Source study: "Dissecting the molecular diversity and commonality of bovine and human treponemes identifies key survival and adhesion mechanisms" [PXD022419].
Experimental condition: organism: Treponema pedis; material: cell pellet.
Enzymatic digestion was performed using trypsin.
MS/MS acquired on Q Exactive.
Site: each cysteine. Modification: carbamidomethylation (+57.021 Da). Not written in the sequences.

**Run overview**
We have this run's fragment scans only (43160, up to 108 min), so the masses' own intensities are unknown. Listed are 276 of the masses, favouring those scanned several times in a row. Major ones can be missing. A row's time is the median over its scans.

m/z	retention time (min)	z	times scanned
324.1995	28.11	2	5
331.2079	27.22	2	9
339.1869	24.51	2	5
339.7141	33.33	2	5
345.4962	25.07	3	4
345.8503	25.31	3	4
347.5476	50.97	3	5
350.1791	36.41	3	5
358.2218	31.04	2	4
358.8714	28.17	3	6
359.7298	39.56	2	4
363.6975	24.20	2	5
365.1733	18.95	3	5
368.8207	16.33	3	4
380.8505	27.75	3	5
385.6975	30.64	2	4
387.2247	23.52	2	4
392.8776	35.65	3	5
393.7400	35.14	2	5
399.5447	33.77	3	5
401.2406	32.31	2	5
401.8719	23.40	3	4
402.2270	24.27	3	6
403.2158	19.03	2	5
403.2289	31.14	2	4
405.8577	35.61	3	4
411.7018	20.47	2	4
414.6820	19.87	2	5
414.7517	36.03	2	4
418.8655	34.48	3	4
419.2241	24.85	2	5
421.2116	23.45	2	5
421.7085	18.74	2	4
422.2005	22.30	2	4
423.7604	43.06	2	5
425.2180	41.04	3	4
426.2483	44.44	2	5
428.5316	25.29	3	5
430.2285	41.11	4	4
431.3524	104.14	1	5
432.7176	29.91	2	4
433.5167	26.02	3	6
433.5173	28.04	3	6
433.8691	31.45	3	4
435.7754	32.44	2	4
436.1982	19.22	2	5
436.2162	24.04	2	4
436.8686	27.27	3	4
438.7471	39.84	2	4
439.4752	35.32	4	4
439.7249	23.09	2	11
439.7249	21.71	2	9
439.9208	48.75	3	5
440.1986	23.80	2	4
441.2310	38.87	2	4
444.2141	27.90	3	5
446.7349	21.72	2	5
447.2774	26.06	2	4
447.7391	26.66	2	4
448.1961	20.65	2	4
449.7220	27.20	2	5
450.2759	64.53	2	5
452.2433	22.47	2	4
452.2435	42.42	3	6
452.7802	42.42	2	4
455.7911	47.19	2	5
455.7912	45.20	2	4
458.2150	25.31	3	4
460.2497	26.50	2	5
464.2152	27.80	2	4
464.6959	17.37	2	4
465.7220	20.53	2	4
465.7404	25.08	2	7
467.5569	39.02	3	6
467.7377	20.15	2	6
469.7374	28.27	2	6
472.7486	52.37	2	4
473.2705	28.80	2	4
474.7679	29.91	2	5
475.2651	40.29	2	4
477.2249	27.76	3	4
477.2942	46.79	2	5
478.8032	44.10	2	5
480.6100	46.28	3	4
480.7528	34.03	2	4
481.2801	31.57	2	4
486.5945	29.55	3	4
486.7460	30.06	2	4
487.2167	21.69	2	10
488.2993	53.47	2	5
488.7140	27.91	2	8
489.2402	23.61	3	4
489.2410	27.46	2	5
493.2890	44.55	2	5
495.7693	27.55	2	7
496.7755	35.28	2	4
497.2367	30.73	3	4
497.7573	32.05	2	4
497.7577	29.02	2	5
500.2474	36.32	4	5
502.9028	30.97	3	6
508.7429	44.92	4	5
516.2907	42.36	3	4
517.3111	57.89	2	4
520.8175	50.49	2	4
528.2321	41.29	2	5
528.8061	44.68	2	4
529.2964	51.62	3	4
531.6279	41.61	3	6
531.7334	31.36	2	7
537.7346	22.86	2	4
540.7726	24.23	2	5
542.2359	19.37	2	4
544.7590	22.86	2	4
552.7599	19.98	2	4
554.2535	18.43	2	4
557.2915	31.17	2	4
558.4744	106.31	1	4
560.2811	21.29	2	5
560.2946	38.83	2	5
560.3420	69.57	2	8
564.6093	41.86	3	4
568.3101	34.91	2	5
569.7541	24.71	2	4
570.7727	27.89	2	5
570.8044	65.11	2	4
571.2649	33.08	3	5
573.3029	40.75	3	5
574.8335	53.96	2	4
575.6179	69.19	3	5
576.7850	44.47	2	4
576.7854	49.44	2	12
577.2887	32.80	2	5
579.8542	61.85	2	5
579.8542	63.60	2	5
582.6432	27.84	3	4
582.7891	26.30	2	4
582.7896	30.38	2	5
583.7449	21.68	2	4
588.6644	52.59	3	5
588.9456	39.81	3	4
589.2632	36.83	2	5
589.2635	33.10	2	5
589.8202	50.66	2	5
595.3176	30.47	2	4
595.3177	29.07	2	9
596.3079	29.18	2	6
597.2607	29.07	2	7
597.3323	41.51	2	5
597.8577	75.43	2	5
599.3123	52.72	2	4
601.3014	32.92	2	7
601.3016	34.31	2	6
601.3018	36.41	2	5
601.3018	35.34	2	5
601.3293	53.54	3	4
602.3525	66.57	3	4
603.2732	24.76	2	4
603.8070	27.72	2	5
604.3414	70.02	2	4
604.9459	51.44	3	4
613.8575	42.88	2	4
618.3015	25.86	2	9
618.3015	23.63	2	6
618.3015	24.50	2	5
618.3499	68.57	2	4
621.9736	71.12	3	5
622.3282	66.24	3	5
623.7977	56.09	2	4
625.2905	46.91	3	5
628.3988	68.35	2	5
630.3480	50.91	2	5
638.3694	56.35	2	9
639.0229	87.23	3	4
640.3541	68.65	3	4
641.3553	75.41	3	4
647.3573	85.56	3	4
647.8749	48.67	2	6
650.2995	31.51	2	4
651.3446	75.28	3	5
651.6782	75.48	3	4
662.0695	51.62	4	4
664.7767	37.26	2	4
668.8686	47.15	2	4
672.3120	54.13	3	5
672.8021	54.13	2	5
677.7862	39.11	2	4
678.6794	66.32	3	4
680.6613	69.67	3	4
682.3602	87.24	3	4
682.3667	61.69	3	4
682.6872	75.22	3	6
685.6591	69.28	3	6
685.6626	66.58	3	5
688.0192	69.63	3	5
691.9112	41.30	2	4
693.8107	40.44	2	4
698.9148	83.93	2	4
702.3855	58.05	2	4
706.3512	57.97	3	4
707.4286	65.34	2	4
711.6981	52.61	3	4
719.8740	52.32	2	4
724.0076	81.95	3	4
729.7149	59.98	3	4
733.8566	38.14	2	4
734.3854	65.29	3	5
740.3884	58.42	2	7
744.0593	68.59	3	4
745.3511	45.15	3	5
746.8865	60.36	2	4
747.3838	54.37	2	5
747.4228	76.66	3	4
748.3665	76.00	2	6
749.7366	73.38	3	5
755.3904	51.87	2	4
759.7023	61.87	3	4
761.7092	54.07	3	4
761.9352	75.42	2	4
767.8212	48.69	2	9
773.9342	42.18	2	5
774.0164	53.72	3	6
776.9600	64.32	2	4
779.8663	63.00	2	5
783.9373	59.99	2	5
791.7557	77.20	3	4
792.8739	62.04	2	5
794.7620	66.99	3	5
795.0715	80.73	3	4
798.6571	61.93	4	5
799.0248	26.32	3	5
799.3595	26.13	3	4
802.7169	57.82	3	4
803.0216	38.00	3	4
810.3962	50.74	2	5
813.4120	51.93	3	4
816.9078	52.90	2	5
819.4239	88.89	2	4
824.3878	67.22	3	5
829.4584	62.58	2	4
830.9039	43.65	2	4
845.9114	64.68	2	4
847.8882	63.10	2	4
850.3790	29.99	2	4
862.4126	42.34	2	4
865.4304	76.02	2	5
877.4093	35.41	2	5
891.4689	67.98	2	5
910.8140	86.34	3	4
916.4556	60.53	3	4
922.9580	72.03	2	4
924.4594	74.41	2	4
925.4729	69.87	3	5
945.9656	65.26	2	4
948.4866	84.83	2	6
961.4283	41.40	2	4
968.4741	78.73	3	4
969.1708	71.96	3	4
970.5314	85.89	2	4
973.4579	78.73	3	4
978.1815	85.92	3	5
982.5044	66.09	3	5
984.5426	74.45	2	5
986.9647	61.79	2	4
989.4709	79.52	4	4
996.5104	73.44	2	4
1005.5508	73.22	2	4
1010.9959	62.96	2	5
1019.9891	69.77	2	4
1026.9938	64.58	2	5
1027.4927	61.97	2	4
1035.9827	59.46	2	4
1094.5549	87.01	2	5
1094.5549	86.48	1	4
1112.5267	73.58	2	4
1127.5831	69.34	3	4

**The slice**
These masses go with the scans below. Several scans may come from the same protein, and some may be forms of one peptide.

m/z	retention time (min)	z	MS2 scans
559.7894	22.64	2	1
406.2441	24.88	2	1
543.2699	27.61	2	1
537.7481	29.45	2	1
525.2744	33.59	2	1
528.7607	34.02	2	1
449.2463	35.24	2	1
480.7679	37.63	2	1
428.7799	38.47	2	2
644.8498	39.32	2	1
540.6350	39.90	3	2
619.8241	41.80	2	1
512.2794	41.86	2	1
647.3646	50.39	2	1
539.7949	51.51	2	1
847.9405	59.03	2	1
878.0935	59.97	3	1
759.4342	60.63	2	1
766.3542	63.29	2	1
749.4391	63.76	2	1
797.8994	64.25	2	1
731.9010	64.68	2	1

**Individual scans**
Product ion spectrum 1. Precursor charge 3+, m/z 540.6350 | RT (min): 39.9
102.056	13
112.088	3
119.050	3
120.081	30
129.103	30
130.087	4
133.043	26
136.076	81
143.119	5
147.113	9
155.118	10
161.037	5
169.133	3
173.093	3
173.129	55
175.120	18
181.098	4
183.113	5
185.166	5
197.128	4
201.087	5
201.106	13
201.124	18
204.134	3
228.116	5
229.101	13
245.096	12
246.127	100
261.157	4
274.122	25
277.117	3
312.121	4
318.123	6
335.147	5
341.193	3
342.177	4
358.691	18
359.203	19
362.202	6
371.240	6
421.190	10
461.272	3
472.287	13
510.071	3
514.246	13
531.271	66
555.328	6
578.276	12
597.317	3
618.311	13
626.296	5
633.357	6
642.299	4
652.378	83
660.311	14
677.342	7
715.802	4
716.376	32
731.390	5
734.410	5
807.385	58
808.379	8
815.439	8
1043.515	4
Peak assignments:
102.056: immonium E
129.103: y1-H2O
130.087: y1-NH3
147.113: y1
173.093: y4-NH3 2+
201.087: b4-NH3 2+
204.134: y2
246.127: y5 2+
261.157: y3
362.202: y4
578.276: y6
618.311: b6
660.311: y7-NH3
677.342: y7
731.390: b7
Shortlist:
1. SKSDTVIVIVSETGGK (confidence 99%)

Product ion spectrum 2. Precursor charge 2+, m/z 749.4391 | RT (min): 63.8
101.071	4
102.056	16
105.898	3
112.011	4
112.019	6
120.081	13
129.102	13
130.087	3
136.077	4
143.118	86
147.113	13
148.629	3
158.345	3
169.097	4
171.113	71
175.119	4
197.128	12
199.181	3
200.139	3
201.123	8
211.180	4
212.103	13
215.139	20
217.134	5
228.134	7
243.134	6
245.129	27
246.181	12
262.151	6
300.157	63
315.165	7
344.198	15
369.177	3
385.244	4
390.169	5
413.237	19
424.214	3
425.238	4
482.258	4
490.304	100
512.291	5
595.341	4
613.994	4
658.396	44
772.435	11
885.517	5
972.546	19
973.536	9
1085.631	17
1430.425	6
Peak assignments:
102.056: immonium E
120.081: immonium F
129.102: y1-H2O
130.087: y1-NH3
143.118: a2
147.113: y1
169.097: internal PA
171.113: b2
200.139: internal IN-CO
201.123: internal LS
212.103: internal NP
215.139: internal IE-CO
217.134: internal PF-CO
228.134: internal IN
243.134: internal IE
245.129: internal PF
246.181: y2
300.157: b3
315.165: internal SIN
344.198: internal PFV
385.244: a4
413.237: b4
490.304: y4
595.341: b6-H2O
658.396: y6
772.435: y7
885.517: y8
972.546: y9
1085.631: y10
Shortlist:
1. GIEILSINPAPFVK (confidence 99%)

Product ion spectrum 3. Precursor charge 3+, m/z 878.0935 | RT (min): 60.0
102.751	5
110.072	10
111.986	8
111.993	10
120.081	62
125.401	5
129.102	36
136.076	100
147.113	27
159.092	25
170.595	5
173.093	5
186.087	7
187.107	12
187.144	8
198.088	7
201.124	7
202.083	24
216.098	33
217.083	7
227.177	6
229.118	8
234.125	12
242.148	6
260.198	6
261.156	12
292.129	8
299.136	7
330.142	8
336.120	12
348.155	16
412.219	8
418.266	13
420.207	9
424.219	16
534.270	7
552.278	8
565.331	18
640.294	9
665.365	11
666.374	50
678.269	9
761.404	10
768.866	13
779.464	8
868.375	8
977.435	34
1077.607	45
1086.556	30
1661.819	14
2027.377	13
Peak assignments: none made
Shortlist: none found
Seems to contain ions of: YGDENVGQIITFGTLK (2+), giving y1 147.113, y2 260.198, b3 336.120, y4 418.266, y5 565.331, b6 678.269, y7 779.464

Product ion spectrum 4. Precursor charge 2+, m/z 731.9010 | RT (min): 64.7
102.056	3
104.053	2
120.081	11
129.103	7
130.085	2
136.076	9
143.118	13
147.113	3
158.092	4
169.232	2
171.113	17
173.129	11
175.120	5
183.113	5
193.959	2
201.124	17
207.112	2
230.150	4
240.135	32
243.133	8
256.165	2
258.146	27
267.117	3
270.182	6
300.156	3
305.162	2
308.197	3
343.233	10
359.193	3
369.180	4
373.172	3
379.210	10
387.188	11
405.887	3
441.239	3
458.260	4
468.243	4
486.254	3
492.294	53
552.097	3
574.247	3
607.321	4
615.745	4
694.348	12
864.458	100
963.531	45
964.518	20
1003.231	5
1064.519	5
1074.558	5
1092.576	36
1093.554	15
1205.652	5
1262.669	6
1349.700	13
Peak assignments:
102.056: immonium E
120.081: immonium F
143.118: internal GL-CO
158.092: y1-NH3
171.113: internal GL
173.129: a2
175.120: y1
183.113: b2-H2O
201.124: b2
230.150: a3
240.135: b3-H2O
243.133: internal LE
258.146: b3
270.182: internal VGL
300.156: internal GLE
305.162: y2-NH3
373.172: internal GLSD
379.210: y3
387.188: internal SGLE
492.294: y4
607.321: y5
694.348: y6
864.458: y8
963.531: y9
1074.558: y10-H2O
1092.576: y10
1205.652: y11
1262.669: y12
1349.700: y13
Shortlist:
1. ISGLEVGLSDLGFR (confidence 99%)

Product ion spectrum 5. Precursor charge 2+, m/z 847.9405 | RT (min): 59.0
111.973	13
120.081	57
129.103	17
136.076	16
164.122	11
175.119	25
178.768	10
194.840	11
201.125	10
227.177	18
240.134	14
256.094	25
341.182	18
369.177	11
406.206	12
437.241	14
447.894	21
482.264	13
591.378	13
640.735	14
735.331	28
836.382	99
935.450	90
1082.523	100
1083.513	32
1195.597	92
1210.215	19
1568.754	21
Peak assignments:
120.081: immonium F
175.119: y1
227.177: internal LL
256.094: b3-H2O
369.177: b4-H2O
406.206: y4
482.264: b5-H2O
735.331: y8
836.382: y9
935.450: y10
1082.523: y11
1195.597: y12
Shortlist:
1. EGSLLLFVTGNGTSGSR (confidence 90%)

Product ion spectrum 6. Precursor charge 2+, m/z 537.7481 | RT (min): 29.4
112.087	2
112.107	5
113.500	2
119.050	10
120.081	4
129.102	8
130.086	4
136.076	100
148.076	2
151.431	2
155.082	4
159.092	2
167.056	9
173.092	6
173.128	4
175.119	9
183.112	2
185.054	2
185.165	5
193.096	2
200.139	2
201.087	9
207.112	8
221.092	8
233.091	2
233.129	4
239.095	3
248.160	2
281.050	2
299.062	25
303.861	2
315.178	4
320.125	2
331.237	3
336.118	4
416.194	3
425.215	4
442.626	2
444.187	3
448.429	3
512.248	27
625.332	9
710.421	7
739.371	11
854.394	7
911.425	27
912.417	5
Peak assignments:
112.087: immonium R-NH3
136.076: immonium Y
175.119: y1
193.096: a2
221.092: b2
336.118: b3
425.215: y3
512.248: y4
625.332: y5
739.371: y6
854.394: y7
911.425: y8
Shortlist:
1. YGDNLSSYR (confidence 99%)

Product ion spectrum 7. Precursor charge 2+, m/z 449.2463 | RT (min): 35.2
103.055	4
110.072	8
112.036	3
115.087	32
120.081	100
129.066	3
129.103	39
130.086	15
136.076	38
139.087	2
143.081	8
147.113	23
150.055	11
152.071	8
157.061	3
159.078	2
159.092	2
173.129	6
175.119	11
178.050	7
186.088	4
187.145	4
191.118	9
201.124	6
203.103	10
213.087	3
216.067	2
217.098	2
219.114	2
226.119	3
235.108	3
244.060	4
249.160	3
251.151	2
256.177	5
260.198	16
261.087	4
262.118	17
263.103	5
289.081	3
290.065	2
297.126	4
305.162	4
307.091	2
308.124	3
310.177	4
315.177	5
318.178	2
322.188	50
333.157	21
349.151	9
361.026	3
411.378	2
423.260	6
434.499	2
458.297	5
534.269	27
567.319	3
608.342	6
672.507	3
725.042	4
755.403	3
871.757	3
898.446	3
Peak assignments:
115.087: a2
120.081: immonium F
129.103: y1-H2O
130.086: y1-NH3
136.076: immonium Y
143.081: b2
147.113: y1
186.088: internal NA
191.118: internal AF-CO
219.114: internal AF
235.108: internal AY
260.198: y2
262.118: internal FN
333.157: internal AFN
349.151: internal NAY
423.260: y3
608.342: y5
755.403: y6
Shortlist:
1. AAFNAYIK (confidence 95%)

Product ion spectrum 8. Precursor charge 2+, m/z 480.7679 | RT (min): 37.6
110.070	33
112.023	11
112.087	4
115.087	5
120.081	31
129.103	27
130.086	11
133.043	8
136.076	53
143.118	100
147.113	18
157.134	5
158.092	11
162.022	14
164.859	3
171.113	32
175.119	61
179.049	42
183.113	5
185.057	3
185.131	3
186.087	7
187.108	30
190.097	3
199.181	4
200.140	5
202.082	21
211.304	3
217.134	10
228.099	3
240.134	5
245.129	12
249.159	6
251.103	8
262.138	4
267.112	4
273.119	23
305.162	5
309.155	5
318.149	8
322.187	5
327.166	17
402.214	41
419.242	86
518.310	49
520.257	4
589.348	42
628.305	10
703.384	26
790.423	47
Peak assignments:
112.087: immonium R-NH3
120.081: immonium F
143.118: a2
158.092: y1-NH3
171.113: b2
175.119: y1
186.087: internal NA
202.082: internal SN
217.134: internal PF-CO
240.134: b3-H2O
245.129: internal PF
273.119: internal SNA
305.162: y2-NH3
322.187: y2
402.214: y3-NH3
419.242: y3
518.310: y4
589.348: y5
703.384: y6
790.423: y7
Shortlist:
1. GLSNAVPFR (confidence 99%)

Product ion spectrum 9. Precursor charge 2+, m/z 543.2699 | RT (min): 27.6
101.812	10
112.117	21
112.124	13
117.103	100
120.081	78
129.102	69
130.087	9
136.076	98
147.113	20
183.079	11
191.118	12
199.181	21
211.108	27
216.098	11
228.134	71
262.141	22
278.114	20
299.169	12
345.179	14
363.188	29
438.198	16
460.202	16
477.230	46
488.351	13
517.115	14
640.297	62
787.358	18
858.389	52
Peak assignments:
120.081: immonium F
129.102: y1-H2O
130.087: y1-NH3
136.076: immonium Y
147.113: y1
211.108: b2-NH3
216.098: internal NT
228.134: b2
262.141: y2
278.114: internal YN
299.169: b3
345.179: y3-H2O
363.188: y3
460.202: y4-NH3
477.230: y4
640.297: y5
787.358: y6
858.389: y7
Shortlist:
1. VQAFYNTDK (confidence 99%)

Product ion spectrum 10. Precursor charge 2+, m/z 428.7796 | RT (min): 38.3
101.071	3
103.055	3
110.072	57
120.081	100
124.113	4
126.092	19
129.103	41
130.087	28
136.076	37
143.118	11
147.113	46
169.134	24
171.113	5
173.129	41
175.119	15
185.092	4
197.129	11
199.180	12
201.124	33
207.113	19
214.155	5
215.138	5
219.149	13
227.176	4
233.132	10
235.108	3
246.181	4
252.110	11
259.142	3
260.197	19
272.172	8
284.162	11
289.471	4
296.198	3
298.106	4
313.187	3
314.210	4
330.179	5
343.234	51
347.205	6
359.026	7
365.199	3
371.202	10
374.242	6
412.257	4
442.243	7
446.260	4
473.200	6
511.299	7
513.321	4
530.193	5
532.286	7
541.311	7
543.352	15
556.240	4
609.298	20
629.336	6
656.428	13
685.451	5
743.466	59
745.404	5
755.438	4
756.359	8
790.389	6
Peak assignments:
129.103: y1-H2O
130.087: y1-NH3
147.113: y1
173.129: a2
201.124: b2
246.181: y2
284.162: internal SPV
296.198: b3-H2O
314.210: b3
343.234: y3
412.257: y4-H2O
543.352: y5
656.428: y6
743.466: y7
Shortlist:
1. ISIISPVK (confidence 99%)

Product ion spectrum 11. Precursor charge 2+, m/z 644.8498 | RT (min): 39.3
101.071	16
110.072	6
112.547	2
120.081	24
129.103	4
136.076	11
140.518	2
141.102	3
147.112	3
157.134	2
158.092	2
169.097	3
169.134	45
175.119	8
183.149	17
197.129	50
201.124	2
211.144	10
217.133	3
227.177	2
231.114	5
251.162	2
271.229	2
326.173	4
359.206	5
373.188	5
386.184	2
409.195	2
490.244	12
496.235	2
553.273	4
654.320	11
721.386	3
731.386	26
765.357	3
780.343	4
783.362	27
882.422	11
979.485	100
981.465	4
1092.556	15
Peak assignments:
101.071: immonium Q
136.076: immonium Y
158.092: y1-NH3
169.134: a2
175.119: y1
183.149: internal PL-CO
197.129: b2
211.144: internal PL
326.173: internal PVE
373.188: y3-NH3
490.244: y8 2+
553.273: y4
654.320: y5
765.357: y6-H2O
783.362: y6
882.422: y7
979.485: y8
1092.556: y9
Shortlist:
1. VPLPVETYSQR (confidence 99%)

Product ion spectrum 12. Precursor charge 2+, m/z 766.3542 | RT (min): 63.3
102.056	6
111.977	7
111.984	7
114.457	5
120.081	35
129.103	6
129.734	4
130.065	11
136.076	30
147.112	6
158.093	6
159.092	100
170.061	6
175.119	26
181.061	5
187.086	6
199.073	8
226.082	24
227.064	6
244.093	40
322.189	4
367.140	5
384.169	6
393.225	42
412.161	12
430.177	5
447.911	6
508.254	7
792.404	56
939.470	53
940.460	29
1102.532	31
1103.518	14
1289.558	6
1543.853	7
Peak assignments:
102.056: a1
120.081: immonium F
136.076: immonium Y
158.093: y1-NH3
159.092: immonium W
175.119: y1
226.082: b2-H2O
227.064: b2-NH3
244.093: b2
322.189: y2
393.225: y3
412.161: b3-H2O
430.177: b3
508.254: y4
792.404: y7
939.470: y8
1102.532: y9
Shortlist:
1. ENWYFGNIDAFR (confidence 99%)

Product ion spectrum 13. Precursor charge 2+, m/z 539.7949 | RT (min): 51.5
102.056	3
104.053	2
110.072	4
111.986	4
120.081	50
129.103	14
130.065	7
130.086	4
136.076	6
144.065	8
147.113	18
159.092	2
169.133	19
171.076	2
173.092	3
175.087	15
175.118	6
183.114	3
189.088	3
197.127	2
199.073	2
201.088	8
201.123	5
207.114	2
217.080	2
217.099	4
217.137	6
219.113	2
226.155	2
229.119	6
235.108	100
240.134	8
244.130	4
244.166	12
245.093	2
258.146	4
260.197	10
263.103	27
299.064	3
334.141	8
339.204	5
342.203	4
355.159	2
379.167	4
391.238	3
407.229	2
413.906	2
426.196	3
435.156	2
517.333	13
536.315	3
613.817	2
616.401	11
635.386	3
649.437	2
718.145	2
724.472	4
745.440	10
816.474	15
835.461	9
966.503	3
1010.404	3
Peak assignments:
102.056: immonium E
120.081: immonium F
129.103: y1-H2O
130.086: y1-NH3
147.113: y1
173.092: internal AE-CO
183.114: internal SI-H2O
201.088: internal AE
201.123: internal SI
219.113: internal FA
229.119: internal EV
235.108: a2
240.134: internal GSI-H2O
244.130: internal VGS
245.093: b2-H2O
258.146: internal GSI
260.197: y2
263.103: b2
334.141: b3
517.333: y5
616.401: y6
745.440: y7
816.474: y8
Shortlist:
1. DFAEVGSIIK (confidence 99%)
Apparently also in the isolation window: LMEAVFLTR (2+), giving y1 175.118, y4 536.315, y5 635.386, y7 835.461, y8 966.503

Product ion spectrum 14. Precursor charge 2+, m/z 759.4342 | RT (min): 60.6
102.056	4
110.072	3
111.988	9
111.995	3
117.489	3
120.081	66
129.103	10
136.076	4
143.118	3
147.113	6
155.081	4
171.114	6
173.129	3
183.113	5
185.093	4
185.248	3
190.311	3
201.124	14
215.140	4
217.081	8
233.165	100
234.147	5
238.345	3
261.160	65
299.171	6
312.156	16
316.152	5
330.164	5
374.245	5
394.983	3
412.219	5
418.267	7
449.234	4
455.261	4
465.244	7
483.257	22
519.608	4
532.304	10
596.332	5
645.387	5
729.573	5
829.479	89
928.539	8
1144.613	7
Peak assignments:
102.056: immonium E
120.081: immonium F
129.103: y1-H2O
147.113: y1
173.129: internal LS-CO
183.113: internal LS-H2O
185.093: internal PS
201.124: internal LS
217.081: internal SE
233.165: a2
234.147: y2
261.160: b2
299.171: internal INA
312.156: internal LSE-H2O
316.152: internal SEV
330.164: internal LSE
374.245: b3
412.219: internal PSIN
418.267: y4
483.257: internal PSINA
532.304: y5
645.387: y6
829.479: y8
928.539: y9
1144.613: y11
Shortlist:
1. FILSEVPSINALSK (confidence 99%)

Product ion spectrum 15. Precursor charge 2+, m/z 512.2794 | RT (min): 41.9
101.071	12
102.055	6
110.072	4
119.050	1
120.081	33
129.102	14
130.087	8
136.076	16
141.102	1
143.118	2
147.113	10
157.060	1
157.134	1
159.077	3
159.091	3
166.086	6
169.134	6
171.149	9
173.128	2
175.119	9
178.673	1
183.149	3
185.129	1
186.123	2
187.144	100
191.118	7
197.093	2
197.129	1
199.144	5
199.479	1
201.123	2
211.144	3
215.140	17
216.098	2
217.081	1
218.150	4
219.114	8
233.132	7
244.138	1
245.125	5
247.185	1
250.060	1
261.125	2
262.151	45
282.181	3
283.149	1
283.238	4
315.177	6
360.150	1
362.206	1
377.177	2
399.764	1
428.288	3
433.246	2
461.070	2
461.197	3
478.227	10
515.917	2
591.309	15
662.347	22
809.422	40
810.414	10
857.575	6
Peak assignments:
120.081: immonium F
157.134: internal AI-CO
175.119: y1
185.129: internal AI
187.144: a2
191.118: internal FA-CO
197.129: b2-H2O
215.140: b2
217.081: internal TD
219.114: internal FA
244.138: y2-H2O
245.125: y2-NH3
262.151: y2
360.150: y3-NH3
362.206: b3
377.177: y3
433.246: b4
461.197: y4-NH3
478.227: y4
591.309: y5
662.347: y6
809.422: y7
Shortlist:
1. TIFAITDSR (confidence 99%)

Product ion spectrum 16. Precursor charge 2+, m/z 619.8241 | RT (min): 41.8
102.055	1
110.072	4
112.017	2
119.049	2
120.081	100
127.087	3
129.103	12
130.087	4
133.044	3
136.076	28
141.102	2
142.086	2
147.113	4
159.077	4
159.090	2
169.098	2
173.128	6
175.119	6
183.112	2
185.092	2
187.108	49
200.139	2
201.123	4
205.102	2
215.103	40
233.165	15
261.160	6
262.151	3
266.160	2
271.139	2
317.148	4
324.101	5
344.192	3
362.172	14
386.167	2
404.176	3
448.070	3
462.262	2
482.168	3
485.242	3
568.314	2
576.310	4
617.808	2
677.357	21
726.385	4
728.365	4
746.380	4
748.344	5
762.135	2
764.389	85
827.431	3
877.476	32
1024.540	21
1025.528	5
Peak assignments:
120.081: immonium F
173.128: internal LS-CO
175.119: y1
183.112: internal LS-H2O
187.108: a2
201.123: internal LS
215.103: b2
233.165: internal FL-CO
261.160: internal FL
262.151: y2
317.148: internal TNT
344.192: y3-NH3
362.172: b3
404.176: internal STNT
462.262: y4
576.310: y5
677.357: y6
746.380: y7-H2O
764.389: y7
877.476: y8
1024.540: y9
Shortlist:
1. DVFLSTNTVSR (confidence 99%)

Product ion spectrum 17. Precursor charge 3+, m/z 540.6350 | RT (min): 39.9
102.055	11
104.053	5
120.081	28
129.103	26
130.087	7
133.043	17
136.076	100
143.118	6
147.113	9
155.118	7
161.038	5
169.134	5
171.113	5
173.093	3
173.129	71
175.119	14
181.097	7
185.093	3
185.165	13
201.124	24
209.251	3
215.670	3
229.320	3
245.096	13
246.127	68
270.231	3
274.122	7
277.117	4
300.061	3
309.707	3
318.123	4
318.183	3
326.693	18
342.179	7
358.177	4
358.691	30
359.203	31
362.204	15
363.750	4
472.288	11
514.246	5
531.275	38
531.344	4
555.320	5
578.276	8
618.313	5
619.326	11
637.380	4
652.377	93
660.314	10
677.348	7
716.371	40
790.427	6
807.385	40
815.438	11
The same precursor as scan 1 and at about the same time. Shared peaks include that scan's b6, y1, y4, y5 2+, y6 and y7.
Peak assignments:
102.055: immonium E
129.103: y1-H2O
130.087: y1-NH3
147.113: y1
173.093: y4-NH3 2+
246.127: y5 2+
362.204: y4
578.276: y6
618.313: b6
660.314: y7-NH3
677.348: y7
790.427: y8
Shortlist:
1. SKSDTVIVIVSETGGK (confidence 90%)

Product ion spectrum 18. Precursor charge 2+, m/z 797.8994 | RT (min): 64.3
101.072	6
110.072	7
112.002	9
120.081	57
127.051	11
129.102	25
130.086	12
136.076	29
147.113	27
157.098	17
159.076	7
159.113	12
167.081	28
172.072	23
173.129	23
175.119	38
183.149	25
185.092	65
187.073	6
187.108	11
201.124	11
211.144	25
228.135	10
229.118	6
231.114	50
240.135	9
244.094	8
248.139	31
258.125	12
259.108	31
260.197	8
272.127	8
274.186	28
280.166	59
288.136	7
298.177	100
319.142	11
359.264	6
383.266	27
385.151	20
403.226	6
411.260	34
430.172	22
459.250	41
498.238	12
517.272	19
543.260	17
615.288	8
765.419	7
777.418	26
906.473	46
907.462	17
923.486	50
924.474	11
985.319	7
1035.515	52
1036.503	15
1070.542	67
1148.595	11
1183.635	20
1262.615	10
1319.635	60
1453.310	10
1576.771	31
Peak assignments:
101.072: a1
120.081: immonium F
175.119: y1
248.139: a2
258.125: b2-H2O
259.108: b2-NH3
274.186: y2
319.142: internal FGN
403.226: y3
430.172: b4-NH3
517.272: y4
543.260: b5-NH3
777.418: y6
906.473: y7
1035.515: y8
1148.595: y9
1262.615: y10
1319.635: y11
Shortlist:
1. QFGNLEEFINEVR (confidence 99%)
Apparently also in the isolation window: IPSILFGTYNEVLK (2+), giving y1 147.113, b2 211.144, y2 260.197, b3 298.177, y3 359.264, b4 411.260, y8 923.486, y10 1183.635

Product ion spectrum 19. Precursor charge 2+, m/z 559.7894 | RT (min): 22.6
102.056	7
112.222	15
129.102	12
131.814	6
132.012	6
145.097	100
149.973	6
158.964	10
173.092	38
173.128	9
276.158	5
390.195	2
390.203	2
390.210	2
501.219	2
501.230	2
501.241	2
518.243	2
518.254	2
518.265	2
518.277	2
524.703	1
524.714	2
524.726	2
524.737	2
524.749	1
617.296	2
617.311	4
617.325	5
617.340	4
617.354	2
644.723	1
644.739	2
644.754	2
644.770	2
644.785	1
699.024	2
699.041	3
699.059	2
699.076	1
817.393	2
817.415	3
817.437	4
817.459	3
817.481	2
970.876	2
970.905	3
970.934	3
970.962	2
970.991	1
Peak assignments:
102.056: immonium E
129.102: y1-H2O
145.097: a2
173.092: b2
276.158: y2
390.195: y3
501.230: y4-NH3
518.254: y4
617.325: y5
817.437: y7
Shortlist:
1. TAESIVQNEK (confidence 99%)

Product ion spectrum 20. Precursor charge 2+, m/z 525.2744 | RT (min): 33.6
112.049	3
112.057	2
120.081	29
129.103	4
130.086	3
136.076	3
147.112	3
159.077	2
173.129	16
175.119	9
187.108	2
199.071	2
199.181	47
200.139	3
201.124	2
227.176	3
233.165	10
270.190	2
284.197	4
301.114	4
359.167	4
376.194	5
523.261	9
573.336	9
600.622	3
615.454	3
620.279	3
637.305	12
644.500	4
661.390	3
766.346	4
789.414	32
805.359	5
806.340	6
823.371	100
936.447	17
Peak assignments:
120.081: immonium F
175.119: y1
199.181: a2
227.176: b2
284.197: b3
301.114: internal GEN
359.167: y4-NH3
376.194: y4
523.261: y5
620.279: y6-NH3
637.305: y6
766.346: y7
805.359: y8-H2O
806.340: y8-NH3
823.371: y8
936.447: y9
Shortlist:
1. IIGENFGGSR (confidence 99%)

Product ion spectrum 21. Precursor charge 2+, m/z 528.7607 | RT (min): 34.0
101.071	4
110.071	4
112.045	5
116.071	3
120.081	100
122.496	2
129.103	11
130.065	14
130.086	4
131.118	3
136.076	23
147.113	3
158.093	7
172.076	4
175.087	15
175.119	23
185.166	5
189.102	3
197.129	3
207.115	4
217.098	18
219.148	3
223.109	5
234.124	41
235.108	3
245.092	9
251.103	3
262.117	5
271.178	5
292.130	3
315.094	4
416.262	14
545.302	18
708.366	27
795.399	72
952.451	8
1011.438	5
Peak assignments:
101.071: immonium Q
120.081: immonium F
136.076: immonium Y
158.093: y1-NH3
175.119: y1
217.098: internal FS-H2O
223.109: internal SY-CO
234.124: a2
235.108: internal FS
245.092: b2-NH3
251.103: internal SY
262.117: b2
271.178: y2-NH3
416.262: y3
545.302: y4
708.366: y5
795.399: y6
Shortlist:
1. NFSYEQIR (confidence 99%)

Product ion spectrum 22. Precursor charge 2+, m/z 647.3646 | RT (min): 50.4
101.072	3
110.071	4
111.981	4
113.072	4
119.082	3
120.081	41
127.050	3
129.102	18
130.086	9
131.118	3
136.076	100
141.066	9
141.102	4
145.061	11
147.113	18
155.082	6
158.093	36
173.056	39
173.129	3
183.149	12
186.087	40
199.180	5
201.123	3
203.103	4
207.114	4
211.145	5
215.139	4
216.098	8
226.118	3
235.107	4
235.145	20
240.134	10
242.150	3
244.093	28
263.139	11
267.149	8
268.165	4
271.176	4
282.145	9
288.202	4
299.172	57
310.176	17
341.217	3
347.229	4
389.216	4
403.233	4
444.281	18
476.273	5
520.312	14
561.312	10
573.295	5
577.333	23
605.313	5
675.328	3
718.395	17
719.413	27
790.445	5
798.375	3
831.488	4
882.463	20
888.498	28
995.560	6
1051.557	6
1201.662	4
Peak assignments:
129.102: y1-H2O
130.086: y1-NH3
136.076: immonium Y
147.113: y1
155.082: internal GP
158.093: a2
183.149: internal PL-CO
186.087: b2
207.114: internal YA-CO
211.145: internal PL
226.118: internal AGP
235.107: internal YA
268.165: internal GPL
271.176: a3
282.145: b3-NH3
299.172: b3
310.176: y2
520.312: y4
577.333: y5
719.413: y7
882.463: y8
995.560: y9
Shortlist:
1. NALLYAAGPLYK (confidence 99%)
Apparently also in the isolation window: DGAYGIIEETVK (2+), giving b2 173.056, b3 244.093, y3 347.229, y4 476.273, y5 605.313, y6 718.395, y7 831.488

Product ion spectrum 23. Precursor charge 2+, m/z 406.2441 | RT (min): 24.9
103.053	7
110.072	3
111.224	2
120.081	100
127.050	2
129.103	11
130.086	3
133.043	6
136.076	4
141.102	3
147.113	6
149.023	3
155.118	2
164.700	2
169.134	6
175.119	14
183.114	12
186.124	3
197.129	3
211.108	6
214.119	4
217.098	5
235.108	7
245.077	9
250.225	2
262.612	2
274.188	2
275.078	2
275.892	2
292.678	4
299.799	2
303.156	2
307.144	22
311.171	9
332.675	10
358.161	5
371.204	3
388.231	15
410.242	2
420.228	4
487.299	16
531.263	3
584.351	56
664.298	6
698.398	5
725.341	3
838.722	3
Peak assignments:
175.119: y1
211.108: b2-NH3
274.188: y2
292.678: y5 2+
311.171: internal NPV
371.204: y3-NH3
388.231: y3
410.242: internal PVNV
487.299: y4
584.351: y5
698.398: y6
Shortlist:
1. INPVNVR (confidence 98%)

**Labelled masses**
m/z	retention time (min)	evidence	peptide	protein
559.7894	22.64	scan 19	TAESIVQNEK	Transglutaminase (S5ZT21)
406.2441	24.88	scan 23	INPVNVR	Transglutaminase (S5ZT21)
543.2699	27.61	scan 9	VQAFYNTDK	TPM domain-containing protein (S6A7Q8)
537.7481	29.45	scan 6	YGDNLSSYR	Methyl-accepting chemotaxis protein (S5ZXT0)
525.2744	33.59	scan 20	IIGENFGGSR	Transglutaminase (S5ZT21)
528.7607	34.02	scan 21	NFSYEQIR	Methyl-accepting chemotaxis protein (S5ZXT0)
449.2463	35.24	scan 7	AAFNAYIK	TPM domain-containing protein (S6A7Q8)
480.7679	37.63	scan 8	GLSNAVPFR	Transglutaminase (S5ZT21)
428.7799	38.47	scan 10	ISIISPVK	Methyl-accepting chemotaxis protein (S5ZXT0)
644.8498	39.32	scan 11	VPLPVETYSQR	Transglutaminase (S5ZT21)
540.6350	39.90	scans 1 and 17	SKSDTVIVIVSETGGK	TPM domain-containing protein (S6A7Q8)
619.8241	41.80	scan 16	DVFLSTNTVSR	TPM domain-containing protein (S6A7Q8)
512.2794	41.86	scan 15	TIFAITDSR	TPM domain-containing protein (S6A7Q8)
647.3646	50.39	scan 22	NALLYAAGPLYK	Methyl-accepting chemotaxis protein (S5ZXT0)
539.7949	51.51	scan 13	DFAEVGSIIK	Transglutaminase (S5ZT21)
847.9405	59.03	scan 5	EGSLLLFVTGNGTSGSR	TPM domain-containing protein (S6A7Q8)
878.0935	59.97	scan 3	no label	-
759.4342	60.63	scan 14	FILSEVPSINALSK	Transglutaminase (S5ZT21)
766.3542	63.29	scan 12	ENWYFGNIDAFR	Transglutaminase (S5ZT21)
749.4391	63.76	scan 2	GIEILSINPAPFVK	Transglutaminase (S5ZT21)
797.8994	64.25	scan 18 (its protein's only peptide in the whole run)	QFGNLEEFINEVR	a variant or close relative of nrdR (rests on one peptide)
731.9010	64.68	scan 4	ISGLEVGLSDLGFR	Methyl-accepting chemotaxis protein (S5ZXT0)

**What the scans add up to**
- Scans 1, 5, 7, 9, 15, 16 and 17: 6 peptides of TPM domain-containing protein (TPE_0011, S6A7Q8, Treponema pedis). These scans cover residues 55-70, 92-108, 119-127, 147-154, 196-204 and 215-225 of its 257 residues.
- Scans 2, 8, 11, 12, 13, 14, 19, 20 and 23: 9 peptides of Transglutaminase (TPE_0769, S5ZT21, Treponema pedis). These scans cover residues 134-167, 232-240, 279-303, 339-345, 375-384 and 494-505 of its 559 residues.
- Scans 4, 6, 10, 21 and 22: 5 peptides of Methyl-accepting chemotaxis protein (TPE_0277, S5ZXT0, Treponema pedis). These scans cover residues 56-63, 107-118, 148-156, 169-182 and 331-338 of its 718 residues.